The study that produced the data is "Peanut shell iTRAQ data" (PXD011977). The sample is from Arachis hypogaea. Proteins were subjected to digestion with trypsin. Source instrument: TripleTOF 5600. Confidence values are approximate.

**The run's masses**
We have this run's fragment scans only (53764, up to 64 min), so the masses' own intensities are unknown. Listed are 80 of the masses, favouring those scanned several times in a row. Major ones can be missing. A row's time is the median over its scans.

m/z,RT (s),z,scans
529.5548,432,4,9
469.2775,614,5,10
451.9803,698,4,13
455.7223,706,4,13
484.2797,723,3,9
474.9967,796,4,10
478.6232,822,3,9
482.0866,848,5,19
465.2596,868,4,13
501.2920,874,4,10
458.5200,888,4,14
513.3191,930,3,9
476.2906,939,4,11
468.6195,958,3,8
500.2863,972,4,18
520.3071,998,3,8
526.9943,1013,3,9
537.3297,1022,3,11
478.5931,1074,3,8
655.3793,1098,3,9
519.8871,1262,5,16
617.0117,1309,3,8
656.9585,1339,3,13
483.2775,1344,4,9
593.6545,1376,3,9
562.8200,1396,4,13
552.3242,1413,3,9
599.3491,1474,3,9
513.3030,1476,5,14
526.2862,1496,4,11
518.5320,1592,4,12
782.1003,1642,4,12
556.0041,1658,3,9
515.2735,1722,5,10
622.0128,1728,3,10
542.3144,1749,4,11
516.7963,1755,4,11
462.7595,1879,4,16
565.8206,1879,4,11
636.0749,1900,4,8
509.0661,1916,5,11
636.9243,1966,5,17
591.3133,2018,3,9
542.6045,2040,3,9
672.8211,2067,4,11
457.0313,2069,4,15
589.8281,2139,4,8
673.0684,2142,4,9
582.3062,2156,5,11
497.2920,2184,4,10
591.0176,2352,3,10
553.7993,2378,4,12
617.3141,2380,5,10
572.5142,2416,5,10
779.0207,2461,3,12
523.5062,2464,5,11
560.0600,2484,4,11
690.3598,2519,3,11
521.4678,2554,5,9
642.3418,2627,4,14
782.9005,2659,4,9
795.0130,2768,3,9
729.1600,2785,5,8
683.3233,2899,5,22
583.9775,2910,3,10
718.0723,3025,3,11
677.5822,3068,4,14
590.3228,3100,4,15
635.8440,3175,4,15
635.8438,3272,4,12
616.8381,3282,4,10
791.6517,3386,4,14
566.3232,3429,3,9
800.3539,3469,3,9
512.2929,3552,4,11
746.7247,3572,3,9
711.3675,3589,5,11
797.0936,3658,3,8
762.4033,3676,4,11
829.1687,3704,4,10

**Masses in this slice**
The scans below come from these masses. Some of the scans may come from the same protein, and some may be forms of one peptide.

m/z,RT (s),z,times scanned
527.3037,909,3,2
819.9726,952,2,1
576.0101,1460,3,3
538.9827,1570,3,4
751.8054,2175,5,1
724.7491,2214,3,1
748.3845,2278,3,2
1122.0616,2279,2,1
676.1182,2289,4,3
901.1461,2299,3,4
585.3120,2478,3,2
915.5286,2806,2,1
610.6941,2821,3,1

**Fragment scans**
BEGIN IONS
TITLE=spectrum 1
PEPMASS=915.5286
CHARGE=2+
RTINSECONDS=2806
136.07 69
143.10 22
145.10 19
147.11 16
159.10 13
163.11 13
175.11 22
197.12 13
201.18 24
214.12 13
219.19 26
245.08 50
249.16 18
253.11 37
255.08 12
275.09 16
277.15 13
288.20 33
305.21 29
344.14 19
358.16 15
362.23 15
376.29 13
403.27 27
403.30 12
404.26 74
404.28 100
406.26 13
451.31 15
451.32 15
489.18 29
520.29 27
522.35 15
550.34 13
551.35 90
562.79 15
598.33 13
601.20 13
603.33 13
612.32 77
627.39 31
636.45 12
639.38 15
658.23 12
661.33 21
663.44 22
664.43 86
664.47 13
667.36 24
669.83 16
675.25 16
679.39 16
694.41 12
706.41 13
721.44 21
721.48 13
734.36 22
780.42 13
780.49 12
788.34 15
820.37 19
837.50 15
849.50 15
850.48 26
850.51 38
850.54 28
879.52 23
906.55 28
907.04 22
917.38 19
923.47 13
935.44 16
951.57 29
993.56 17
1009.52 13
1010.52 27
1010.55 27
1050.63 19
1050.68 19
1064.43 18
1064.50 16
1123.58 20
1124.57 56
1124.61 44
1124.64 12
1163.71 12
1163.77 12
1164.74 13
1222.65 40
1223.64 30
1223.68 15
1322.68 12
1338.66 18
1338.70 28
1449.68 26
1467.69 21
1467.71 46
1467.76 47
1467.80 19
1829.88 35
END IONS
ID: (itraq8)-TNFIVNPLPIELR
Estimated probability: 90%
Marked peaks: {"y2": 288.20, "cleaved tag": 305.21, "y6-17^2+": 362.23, "b1": 406.26, "y5": 627.39, "a3": 639.38, "y7": 837.50, "b5": 879.52, "prec-18^2+": 906.55, "prec-17^2+": 907.04, "y8": 951.57, "b6": 993.56, "y9": 1050.63, "y10": 1163.71}

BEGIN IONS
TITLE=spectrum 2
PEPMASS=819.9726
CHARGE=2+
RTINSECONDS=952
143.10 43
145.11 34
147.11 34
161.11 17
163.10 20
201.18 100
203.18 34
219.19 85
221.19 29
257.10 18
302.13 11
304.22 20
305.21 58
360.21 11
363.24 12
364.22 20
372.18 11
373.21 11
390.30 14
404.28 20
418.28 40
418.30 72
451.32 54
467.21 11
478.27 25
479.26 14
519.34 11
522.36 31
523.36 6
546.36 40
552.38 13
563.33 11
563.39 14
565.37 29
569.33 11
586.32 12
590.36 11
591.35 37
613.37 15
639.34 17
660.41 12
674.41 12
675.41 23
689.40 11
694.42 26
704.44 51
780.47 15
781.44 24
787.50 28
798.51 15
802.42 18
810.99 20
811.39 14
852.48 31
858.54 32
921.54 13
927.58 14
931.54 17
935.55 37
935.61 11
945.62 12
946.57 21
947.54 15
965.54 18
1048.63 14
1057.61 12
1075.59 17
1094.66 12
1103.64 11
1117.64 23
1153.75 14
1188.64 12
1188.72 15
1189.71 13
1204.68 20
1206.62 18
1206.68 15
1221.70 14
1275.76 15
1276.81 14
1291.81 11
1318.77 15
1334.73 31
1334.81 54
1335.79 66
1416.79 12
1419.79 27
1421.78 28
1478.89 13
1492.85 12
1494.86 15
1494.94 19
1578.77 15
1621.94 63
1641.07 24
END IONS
ID: (itraq8)-LQQLASENK(itraq8)
Estimated probability: 99%
Marked peaks: {"b1": 418.30, "y1": 451.32, "b2": 546.36, "y2": 565.37, "b3": 674.41, "y3": 694.42, "y4": 781.44, "b4": 787.50, "prec-18^2+": 810.99, "y5": 852.48, "b5": 858.54, "y6-18": 947.54, "y8": 1221.70}

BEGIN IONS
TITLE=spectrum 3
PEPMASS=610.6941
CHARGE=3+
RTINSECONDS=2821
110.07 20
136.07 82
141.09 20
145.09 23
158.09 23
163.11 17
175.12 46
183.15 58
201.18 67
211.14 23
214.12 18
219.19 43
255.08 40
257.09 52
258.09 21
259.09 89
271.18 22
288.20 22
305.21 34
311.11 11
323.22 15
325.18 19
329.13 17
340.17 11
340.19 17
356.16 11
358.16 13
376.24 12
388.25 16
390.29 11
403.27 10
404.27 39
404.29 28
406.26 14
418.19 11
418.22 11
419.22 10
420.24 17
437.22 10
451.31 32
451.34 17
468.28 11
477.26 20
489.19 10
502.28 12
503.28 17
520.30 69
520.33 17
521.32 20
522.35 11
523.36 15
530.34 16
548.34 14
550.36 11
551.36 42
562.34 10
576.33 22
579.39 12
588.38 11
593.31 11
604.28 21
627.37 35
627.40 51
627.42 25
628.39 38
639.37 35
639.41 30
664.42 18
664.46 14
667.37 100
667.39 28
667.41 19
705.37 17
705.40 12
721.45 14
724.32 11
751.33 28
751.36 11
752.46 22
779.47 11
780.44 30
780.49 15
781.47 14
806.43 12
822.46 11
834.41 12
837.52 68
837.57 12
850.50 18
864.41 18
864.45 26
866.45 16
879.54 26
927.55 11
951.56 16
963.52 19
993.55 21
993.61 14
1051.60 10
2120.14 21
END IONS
Same neutral mass as scan 1, in a different charge state and at about the same time. Recurring here: that scan's b1, b5, b6, y2, y7 and y8.
ID: (itraq8)-TNFIVNPLPIELR
Estimated probability: 99%
Marked peaks: {"y2-17": 271.18, "y2": 288.20, "cleaved tag": 305.21, "b1": 406.26, "b2-17": 503.28, "b2": 520.30, "y4": 530.34, "y5": 627.37, "a3": 639.37, "b3": 667.37, "y7": 837.52, "b5": 879.54, "y8": 951.56, "b6": 993.55}

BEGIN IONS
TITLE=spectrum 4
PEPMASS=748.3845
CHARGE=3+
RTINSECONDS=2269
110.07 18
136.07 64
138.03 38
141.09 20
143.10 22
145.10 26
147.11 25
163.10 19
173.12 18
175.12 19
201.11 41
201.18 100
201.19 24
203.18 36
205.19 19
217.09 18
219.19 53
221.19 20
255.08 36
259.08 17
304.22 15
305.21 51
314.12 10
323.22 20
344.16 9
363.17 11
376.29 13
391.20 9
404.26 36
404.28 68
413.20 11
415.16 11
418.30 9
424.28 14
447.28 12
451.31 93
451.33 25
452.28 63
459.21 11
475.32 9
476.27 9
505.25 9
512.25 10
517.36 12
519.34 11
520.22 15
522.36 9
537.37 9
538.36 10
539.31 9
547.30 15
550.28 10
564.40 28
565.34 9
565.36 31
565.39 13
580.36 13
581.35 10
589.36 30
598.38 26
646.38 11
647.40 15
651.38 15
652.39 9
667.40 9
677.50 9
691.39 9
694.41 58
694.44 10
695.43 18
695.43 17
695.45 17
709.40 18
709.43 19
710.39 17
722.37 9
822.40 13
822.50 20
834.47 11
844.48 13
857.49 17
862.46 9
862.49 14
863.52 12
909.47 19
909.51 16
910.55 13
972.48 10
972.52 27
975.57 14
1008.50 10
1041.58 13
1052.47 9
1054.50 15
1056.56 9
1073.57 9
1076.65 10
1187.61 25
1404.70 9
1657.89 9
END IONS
ID: (itraq8)-FIEYDTNFSIEEK(itraq8)
Estimated probability: 99%
Marked peaks: {"a1": 424.28, "y1": 451.31, "b1": 452.28, "a2": 537.37, "b2": 565.36, "y2": 580.36, "y3-18": 691.39, "b3": 694.41, "y3": 709.40, "y4": 822.50, "y5": 909.51, "b5": 972.48, "b7": 1187.61}

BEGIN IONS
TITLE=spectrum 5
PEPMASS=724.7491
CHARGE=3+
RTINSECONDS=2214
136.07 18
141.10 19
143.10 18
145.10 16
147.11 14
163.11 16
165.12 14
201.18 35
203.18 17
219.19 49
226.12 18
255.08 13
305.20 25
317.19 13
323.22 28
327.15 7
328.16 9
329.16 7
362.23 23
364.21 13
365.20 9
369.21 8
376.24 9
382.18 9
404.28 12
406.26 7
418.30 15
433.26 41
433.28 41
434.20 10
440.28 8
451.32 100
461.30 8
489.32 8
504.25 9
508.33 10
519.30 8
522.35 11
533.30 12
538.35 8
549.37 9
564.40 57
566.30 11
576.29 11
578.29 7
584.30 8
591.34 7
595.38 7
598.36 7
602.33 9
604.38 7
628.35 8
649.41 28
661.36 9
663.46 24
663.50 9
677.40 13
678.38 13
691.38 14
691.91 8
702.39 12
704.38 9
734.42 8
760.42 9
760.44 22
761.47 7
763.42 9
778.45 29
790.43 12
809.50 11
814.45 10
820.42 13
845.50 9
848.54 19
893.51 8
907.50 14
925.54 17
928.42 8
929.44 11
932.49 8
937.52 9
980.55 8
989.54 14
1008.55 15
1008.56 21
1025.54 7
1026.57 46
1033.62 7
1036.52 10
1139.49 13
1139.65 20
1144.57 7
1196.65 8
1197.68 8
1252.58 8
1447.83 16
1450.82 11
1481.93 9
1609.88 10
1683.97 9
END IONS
ID: (itraq8)-GAPFTFTLGQGQVIK(itraq8)
Estimated probability: 99%
Marked peaks: {"b1": 362.23, "y1": 451.32, "y2": 564.40, "y3": 663.46, "b4": 677.40, "b5-18": 760.42, "b5": 778.45, "y5": 848.54, "b6-18": 907.50, "b7-18": 1008.55, "b7": 1026.57, "y7": 1033.62, "b8": 1139.65, "b9": 1196.65}

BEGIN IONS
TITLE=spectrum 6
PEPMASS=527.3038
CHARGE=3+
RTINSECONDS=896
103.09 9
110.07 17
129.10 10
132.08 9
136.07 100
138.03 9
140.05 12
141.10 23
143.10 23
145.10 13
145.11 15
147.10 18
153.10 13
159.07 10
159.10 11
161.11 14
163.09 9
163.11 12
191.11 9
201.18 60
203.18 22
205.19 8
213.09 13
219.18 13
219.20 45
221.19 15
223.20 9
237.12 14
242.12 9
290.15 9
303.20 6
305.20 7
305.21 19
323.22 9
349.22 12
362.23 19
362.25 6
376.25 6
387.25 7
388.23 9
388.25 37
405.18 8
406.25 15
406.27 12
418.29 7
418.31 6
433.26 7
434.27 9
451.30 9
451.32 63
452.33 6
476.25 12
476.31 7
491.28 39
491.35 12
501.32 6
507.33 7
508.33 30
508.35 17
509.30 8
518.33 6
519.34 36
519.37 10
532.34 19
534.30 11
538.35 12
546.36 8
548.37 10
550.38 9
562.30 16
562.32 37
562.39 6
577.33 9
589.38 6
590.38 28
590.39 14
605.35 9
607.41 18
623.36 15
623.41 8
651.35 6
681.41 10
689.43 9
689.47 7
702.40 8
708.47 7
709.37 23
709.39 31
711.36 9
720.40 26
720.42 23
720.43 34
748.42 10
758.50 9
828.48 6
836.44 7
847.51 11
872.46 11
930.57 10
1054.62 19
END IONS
ID: (itraq8)-GEAFYTGVK(itraq8)
Estimated probability: 99%
Marked peaks: {"cleaved tag": 305.21, "b1": 362.23, "y1": 451.32, "b2": 491.28, "y2": 550.38, "b3": 562.32, "y3-17": 590.38, "y3": 607.41, "b4": 709.39, "b5": 872.46}

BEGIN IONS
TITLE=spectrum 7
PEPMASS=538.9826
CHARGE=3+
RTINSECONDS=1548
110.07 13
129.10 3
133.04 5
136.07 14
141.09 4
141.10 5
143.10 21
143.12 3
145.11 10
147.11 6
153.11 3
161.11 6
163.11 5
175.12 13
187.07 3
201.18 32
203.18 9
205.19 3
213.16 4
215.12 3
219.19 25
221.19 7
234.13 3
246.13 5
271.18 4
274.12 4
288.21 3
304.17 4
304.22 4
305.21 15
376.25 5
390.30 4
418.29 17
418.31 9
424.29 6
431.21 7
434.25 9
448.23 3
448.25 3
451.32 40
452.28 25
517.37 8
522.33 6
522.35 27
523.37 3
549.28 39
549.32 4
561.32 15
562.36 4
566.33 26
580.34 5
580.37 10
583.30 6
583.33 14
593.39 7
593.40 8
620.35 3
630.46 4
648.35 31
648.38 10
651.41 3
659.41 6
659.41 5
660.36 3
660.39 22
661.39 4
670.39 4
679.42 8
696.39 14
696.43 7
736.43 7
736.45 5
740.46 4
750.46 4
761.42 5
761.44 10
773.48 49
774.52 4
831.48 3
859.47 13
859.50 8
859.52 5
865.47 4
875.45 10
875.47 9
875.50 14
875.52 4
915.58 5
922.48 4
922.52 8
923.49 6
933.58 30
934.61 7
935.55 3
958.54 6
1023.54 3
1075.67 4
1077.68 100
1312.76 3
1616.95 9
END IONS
ID: (itraq8)-EDVLNFAAK(itraq8)
Estimated probability: 99%
Marked peaks: {"cleaved tag": 305.21, "b1": 434.25, "y1": 451.32, "y2": 522.35, "b2": 549.28, "y3": 593.39, "a3": 620.35, "b3": 648.35, "y4": 740.46, "b4": 761.44, "b5": 875.47}

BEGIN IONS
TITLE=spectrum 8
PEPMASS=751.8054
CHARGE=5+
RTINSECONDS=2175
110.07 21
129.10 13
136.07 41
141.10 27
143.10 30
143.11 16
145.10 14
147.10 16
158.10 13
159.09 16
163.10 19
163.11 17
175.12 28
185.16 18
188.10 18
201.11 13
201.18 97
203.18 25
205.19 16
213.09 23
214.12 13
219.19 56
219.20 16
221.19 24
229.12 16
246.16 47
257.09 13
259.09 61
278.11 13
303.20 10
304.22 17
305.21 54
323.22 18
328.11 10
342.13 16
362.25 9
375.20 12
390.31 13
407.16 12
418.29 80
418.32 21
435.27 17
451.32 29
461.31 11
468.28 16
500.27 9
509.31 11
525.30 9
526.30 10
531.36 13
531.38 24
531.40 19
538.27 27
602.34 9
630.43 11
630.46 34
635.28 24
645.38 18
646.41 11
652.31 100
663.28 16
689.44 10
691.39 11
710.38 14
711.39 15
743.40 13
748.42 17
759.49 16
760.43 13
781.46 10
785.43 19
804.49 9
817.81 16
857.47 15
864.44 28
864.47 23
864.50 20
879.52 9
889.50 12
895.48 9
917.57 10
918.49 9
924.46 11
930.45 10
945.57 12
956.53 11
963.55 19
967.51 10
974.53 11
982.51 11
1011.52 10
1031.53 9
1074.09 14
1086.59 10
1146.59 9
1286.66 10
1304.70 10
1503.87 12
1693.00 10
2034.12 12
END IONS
ID: (itraq8)-ILVEGEK(itraq8)WENPK(itraq8)DPDEVLVNYEAR
Estimated probability: 99%
Marked peaks: {"immonium Y": 136.07, "y1-17": 158.10, "y1": 175.12, "y3^2+": 188.10, "y2": 246.16, "internal DPD": 328.11, "internal PDE": 342.13, "y3": 375.20, "a1": 390.31, "internal NYE": 407.16, "b1": 418.29, "b2": 531.38, "y4": 538.27, "b3": 630.46, "y5-17": 635.28, "y5": 652.31, "b7^2+": 689.44, "prec-17^5+": 748.42, "b4": 759.49, "b13^3+": 817.81, "internal PK(itraq8)DPD": 857.47, "y7": 864.47, "a6": 917.57, "b6": 945.57, "y11-18": 1286.66, "b9": 1693.00}

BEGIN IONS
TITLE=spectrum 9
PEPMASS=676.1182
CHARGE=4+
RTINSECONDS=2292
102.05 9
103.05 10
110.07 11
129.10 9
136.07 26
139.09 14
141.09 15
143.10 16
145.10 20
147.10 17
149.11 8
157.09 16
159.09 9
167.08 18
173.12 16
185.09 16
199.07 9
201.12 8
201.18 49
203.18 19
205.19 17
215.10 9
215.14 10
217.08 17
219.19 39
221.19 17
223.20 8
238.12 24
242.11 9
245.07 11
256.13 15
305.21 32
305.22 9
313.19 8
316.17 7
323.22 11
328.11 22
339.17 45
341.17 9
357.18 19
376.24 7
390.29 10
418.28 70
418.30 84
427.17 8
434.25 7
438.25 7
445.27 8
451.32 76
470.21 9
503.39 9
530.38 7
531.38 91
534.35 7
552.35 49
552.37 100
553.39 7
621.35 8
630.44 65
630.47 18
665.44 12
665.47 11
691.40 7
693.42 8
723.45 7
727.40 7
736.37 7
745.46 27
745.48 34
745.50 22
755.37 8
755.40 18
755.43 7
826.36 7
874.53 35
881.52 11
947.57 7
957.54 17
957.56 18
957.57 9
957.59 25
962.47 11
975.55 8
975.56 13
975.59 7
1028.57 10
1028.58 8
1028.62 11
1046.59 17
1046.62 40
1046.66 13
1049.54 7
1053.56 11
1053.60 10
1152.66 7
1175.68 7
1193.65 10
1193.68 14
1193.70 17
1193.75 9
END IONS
ID: (itraq8)-ILVDETAFPSATVGDSEITK(itraq8)
Estimated probability: 99%
Marked peaks: {"internal PSAT": 357.18, "b1": 418.30, "y1": 451.32, "a2": 503.39, "b2": 531.38, "y2-18": 534.35, "y2": 552.37, "b3": 630.44, "y3": 665.44, "b4": 745.48, "b5": 874.53, "y5": 881.52, "a6": 947.57, "b6-18": 957.56, "b6": 975.56, "b7-18": 1028.58, "b7": 1046.59, "y7": 1053.56, "y8": 1152.66, "b8-18": 1175.68, "b8": 1193.68}

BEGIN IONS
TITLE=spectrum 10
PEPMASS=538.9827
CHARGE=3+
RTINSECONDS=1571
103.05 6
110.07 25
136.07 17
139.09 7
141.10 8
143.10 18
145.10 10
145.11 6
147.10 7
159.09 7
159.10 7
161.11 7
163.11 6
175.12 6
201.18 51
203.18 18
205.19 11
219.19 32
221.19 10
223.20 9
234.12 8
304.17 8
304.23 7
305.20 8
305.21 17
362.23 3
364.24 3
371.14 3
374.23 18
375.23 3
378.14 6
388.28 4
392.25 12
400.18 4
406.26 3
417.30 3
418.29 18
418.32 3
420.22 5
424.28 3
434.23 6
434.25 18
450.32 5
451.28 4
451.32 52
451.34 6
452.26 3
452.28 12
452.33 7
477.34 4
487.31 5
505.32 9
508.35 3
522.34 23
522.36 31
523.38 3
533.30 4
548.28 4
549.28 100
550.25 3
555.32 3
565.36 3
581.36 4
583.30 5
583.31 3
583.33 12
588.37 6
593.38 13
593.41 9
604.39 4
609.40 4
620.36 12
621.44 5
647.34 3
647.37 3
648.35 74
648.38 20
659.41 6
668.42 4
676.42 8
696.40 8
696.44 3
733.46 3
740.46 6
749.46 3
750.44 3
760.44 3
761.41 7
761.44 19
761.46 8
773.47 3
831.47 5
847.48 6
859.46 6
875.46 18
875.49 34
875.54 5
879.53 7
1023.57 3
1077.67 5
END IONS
Same precursor as scan 7 and at about the same time. Shared peaks include that scan's b2, b3, b4, b5, y1, y2, y3 and y4.
ID: (itraq8)-EDVLNFAAK(itraq8)
Estimated probability: 99%
Marked peaks: {"a1": 406.26, "b1": 434.25, "y1": 451.32, "y2-17": 505.32, "y2": 522.36, "prec-17^3+": 533.30, "b2": 549.28, "y3": 593.38, "a3": 620.36, "b3": 648.35, "y4": 740.46, "b4": 761.44, "a5": 847.48, "b5": 875.49}

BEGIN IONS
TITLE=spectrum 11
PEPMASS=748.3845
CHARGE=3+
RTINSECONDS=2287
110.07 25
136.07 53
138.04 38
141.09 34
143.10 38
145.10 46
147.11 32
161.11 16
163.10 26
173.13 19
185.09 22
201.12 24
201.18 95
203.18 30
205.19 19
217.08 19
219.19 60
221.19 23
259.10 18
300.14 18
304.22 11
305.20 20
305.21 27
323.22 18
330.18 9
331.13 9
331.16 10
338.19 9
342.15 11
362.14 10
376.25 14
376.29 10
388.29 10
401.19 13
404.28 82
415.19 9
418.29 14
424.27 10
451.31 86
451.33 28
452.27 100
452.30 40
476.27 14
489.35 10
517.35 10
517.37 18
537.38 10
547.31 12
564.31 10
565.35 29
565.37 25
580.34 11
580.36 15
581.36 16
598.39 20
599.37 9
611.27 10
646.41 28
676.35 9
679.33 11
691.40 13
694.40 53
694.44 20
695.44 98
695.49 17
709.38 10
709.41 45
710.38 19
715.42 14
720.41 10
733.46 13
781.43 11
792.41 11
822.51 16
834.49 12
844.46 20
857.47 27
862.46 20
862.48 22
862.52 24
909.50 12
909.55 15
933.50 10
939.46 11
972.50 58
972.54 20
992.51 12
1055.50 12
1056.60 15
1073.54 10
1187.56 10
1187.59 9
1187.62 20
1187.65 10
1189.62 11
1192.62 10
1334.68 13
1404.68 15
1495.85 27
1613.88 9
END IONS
The same precursor as scan 4 and at about the same time. Shared peaks include that scan's b2, b3, b5, b7, y1, y2, y3 and y5.
ID: (itraq8)-FIEYDTNFSIEEK(itraq8)
Estimated probability: 99%
Marked peaks: {"immonium Y": 136.07, "cleaved tag": 305.21, "y1": 451.31, "a2": 537.38, "b2": 565.37, "y2": 580.36, "y3-18": 691.40, "b3": 694.40, "y3": 709.41, "b4": 857.47, "y5": 909.50, "b5": 972.50, "y6": 1056.60, "b6": 1073.54, "b7": 1187.59, "b8": 1334.68, "b9-17": 1404.68}

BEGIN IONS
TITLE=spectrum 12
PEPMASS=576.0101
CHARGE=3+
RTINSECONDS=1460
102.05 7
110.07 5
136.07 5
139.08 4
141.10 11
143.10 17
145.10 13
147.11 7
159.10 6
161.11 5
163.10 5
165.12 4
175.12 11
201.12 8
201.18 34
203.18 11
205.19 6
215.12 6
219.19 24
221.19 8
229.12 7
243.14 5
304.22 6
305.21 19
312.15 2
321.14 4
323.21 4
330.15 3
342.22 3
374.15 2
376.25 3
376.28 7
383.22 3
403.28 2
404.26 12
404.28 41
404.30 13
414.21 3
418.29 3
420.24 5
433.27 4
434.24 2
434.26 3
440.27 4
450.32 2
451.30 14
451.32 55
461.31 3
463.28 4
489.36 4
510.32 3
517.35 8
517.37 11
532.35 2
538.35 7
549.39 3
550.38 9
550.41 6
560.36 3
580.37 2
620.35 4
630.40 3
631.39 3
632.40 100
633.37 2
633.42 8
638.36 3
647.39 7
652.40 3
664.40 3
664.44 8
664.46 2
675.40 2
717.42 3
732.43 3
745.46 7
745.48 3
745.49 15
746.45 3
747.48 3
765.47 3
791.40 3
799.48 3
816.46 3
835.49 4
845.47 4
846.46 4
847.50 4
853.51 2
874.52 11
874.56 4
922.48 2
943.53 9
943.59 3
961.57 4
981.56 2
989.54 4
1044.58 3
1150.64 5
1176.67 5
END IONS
ID: (itraq8)-VLDLESTNVK(itraq8)
Estimated probability: 99%
Marked peaks: {"a1": 376.28, "b1": 404.28, "y1": 451.32, "a2": 489.36, "b2": 517.37, "y2": 550.38, "b3": 632.40, "y3-17": 647.39, "y3": 664.44, "b4": 745.48, "y4-18": 747.48, "y4": 765.47, "y5-17": 835.49, "b5": 874.52, "b6-18": 943.53, "b6": 961.57, "y6": 981.56, "b7-18": 1044.58}

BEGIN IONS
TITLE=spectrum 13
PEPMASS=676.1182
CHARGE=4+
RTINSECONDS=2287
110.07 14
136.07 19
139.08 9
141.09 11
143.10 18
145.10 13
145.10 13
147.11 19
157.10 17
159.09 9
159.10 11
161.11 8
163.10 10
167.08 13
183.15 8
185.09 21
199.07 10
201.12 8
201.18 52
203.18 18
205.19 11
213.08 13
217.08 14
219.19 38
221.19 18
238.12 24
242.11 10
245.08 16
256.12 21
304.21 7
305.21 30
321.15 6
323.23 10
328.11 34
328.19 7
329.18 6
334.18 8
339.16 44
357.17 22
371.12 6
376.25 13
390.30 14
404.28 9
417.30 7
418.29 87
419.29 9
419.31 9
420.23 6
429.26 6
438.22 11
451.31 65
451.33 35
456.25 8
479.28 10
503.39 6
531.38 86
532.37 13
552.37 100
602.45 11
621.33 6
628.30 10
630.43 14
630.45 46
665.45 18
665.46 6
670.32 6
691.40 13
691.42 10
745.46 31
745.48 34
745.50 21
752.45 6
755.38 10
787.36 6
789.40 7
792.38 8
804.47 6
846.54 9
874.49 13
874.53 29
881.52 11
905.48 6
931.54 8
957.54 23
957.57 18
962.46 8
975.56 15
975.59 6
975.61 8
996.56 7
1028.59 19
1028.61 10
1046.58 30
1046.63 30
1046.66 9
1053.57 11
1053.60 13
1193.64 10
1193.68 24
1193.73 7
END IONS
The same precursor as scan 9 and at about the same time. Recurring here: scan 9's b6, b7, b8, y1, y2, y3, y5 and y7.
ID: (itraq8)-ILVDETAFPSATVGDSEITK(itraq8)
Estimated probability: 99%
Marked peaks: {"internal ATVG": 329.18, "internal PSAT": 357.17, "a1": 390.30, "b1": 418.29, "y1": 451.31, "internal PSATV": 456.25, "a2": 503.39, "b2": 531.38, "y2": 552.37, "a3": 602.45, "b3": 630.45, "y3": 665.45, "b4": 745.48, "b5": 874.53, "y5": 881.52, "y15-18^2+": 905.48, "b6-18": 957.54, "b6": 975.56, "y6": 996.56, "b7-18": 1028.59, "b7": 1046.58, "y7": 1053.57, "b8": 1193.68}

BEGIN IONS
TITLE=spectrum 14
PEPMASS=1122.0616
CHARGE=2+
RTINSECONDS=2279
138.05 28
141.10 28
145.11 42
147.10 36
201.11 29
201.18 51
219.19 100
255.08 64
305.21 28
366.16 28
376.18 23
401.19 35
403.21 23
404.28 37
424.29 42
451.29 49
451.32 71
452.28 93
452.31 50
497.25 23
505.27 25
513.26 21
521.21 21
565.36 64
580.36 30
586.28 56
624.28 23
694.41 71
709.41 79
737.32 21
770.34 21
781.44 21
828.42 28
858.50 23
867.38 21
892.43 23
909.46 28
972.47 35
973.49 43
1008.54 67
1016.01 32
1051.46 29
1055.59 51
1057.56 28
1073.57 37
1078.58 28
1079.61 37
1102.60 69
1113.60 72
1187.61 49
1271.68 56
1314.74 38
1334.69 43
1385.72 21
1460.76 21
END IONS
Same neutral mass as scan 4, in a different charge state and at about the same time. The peaks in common include scan 4's b1, b2, b3, b7, y1, y2 and y3.
ID: (itraq8)-FIEYDTNFSIEEK(itraq8)
Estimated probability: 99%
Marked peaks: {"a1": 424.29, "y1": 451.32, "b1": 452.28, "b2": 565.36, "y2": 580.36, "b3": 694.41, "y3": 709.41, "prec-17^2+": 1113.60, "b7": 1187.61, "y8": 1271.68}

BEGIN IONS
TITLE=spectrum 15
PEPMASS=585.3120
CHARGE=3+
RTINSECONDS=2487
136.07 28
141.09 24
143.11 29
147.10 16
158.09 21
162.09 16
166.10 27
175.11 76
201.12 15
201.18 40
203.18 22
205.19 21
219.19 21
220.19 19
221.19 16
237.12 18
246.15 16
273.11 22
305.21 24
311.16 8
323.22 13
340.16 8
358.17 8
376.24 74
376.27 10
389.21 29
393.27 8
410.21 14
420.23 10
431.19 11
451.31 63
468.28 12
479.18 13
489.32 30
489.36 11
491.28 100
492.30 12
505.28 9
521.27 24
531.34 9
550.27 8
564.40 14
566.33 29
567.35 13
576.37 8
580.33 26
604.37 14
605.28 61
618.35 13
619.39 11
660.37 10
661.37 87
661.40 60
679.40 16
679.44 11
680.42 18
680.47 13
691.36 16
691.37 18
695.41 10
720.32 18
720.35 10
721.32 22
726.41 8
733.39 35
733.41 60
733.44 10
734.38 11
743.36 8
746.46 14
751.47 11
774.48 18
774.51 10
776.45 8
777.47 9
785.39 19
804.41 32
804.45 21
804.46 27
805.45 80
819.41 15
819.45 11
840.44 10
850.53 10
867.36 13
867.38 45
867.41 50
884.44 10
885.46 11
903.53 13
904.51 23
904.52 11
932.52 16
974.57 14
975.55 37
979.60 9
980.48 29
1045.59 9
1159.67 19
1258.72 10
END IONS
ID: (itraq8)-ADLGIIFDTDVDR
Estimated probability: 99%
Marked peaks: {"y1-17": 158.09, "y2-17": 273.11, "b1": 376.24, "y3": 389.21, "internal FDTD": 479.18, "b2": 491.28, "a3": 576.37, "b3": 604.37, "y5": 605.28, "b4": 661.37, "y6": 720.32, "b5": 774.48, "y7": 867.38, "y8": 980.48}

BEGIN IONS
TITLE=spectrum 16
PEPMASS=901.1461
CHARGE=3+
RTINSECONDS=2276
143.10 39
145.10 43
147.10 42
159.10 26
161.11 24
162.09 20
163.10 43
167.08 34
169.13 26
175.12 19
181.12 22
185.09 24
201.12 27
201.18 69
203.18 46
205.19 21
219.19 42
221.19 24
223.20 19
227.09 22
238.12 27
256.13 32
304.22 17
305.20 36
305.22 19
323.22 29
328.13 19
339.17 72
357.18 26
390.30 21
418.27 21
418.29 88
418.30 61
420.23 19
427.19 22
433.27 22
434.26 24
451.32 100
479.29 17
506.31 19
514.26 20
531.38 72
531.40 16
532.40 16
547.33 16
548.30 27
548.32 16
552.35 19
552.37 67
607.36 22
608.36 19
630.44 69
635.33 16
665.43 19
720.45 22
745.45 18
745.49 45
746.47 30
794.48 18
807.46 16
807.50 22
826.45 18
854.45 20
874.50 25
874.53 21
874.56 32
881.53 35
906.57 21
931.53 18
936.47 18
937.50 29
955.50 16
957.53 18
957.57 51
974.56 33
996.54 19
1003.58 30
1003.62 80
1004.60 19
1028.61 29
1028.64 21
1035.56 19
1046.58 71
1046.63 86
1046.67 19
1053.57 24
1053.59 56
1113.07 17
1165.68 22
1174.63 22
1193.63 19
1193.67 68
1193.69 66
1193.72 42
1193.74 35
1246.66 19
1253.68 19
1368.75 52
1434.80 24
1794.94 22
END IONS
Same neutral mass as scan 9, at another charge and at about the same time. Recurring here: that scan's b2, b4, b5, b8, y1, y2, y5 and y7.
ID: (itraq8)-ILVDETAFPSATVGDSEITK(itraq8)
Estimated probability: 99%
Marked peaks: {"internal PSA": 256.13, "a1": 390.30, "b1": 418.30, "y1": 451.32, "b2": 531.38, "y2": 552.37, "b4": 745.49, "y4": 794.48, "b5": 874.53, "y5": 881.53, "b6-18": 957.57, "y6": 996.54, "b7-18": 1028.61, "y7-18": 1035.56, "y7": 1053.57, "a8": 1165.68, "b8": 1193.67, "y9": 1253.68}

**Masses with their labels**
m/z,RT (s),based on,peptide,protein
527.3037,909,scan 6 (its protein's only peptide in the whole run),(itraq8)-GEAFYTGVK(itraq8),Superoxide dismutase copper chaperone (A0A445ER89) (rests on one peptide)
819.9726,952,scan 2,(itraq8)-LQQLASENK(itraq8),Dihydrolipoamide acetyltransferase component of pyruvate dehydrogenase complex (A0A445AWR5)
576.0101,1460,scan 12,(itraq8)-VLDLESTNVK(itraq8),peptidylprolyl isomerase (A0A445BN90)
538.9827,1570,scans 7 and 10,(itraq8)-EDVLNFAAK(itraq8),Dihydrolipoamide acetyltransferase component of pyruvate dehydrogenase complex (A0A445AWR5)
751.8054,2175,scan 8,(itraq8)-ILVEGEK(itraq8)WENPK(itraq8)DPDEVLVNYEAR,peptidylprolyl isomerase (A0A445BN90)
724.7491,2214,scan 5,(itraq8)-GAPFTFTLGQGQVIK(itraq8),peptidylprolyl isomerase (A0A445BN90)
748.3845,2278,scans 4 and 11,(itraq8)-FIEYDTNFSIEEK(itraq8),peptidylprolyl isomerase (A0A445BN90)
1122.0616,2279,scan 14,(itraq8)-FIEYDTNFSIEEK(itraq8),peptidylprolyl isomerase (A0A445BN90)
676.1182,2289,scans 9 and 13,(itraq8)-ILVDETAFPSATVGDSEITK(itraq8),Dihydrolipoamide acetyltransferase component of pyruvate dehydrogenase complex (A0A445AWR5)
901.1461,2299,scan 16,(itraq8)-ILVDETAFPSATVGDSEITK(itraq8),Dihydrolipoamide acetyltransferase component of pyruvate dehydrogenase complex (A0A445AWR5)
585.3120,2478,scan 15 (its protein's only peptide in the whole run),(itraq8)-ADLGIIFDTDVDR,"phosphoglucomutase (alpha-D-glucose-1,6-bisphosphate-dependent) (A0A445BCX8) (rests on one peptide)"
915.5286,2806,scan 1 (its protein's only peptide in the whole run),(itraq8)-TNFIVNPLPIELR,Nardilysin-like (A0A445EVC8) (rests on one peptide)
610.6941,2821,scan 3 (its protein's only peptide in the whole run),(itraq8)-TNFIVNPLPIELR,Nardilysin-like (A0A445EVC8) (rests on one peptide)

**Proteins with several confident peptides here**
- Scans 2, 7, 9, 10, 13 and 16: 3 peptides of Dihydrolipoamide acetyltransferase component of pyruvate dehydrogenase complex (Ahy_B01g055632, A0A445AWR5). These scans cover residues 154-173, 245-253 and 416-424 of its 521 residues.
- Scans 4, 5, 8, 11, 12 and 14: 4 peptides of peptidylprolyl isomerase (Ahy_A09g045817, A0A445BN90). These scans cover residues 88-102, 167-190, 436-448 and 482-491 of its 575 residues.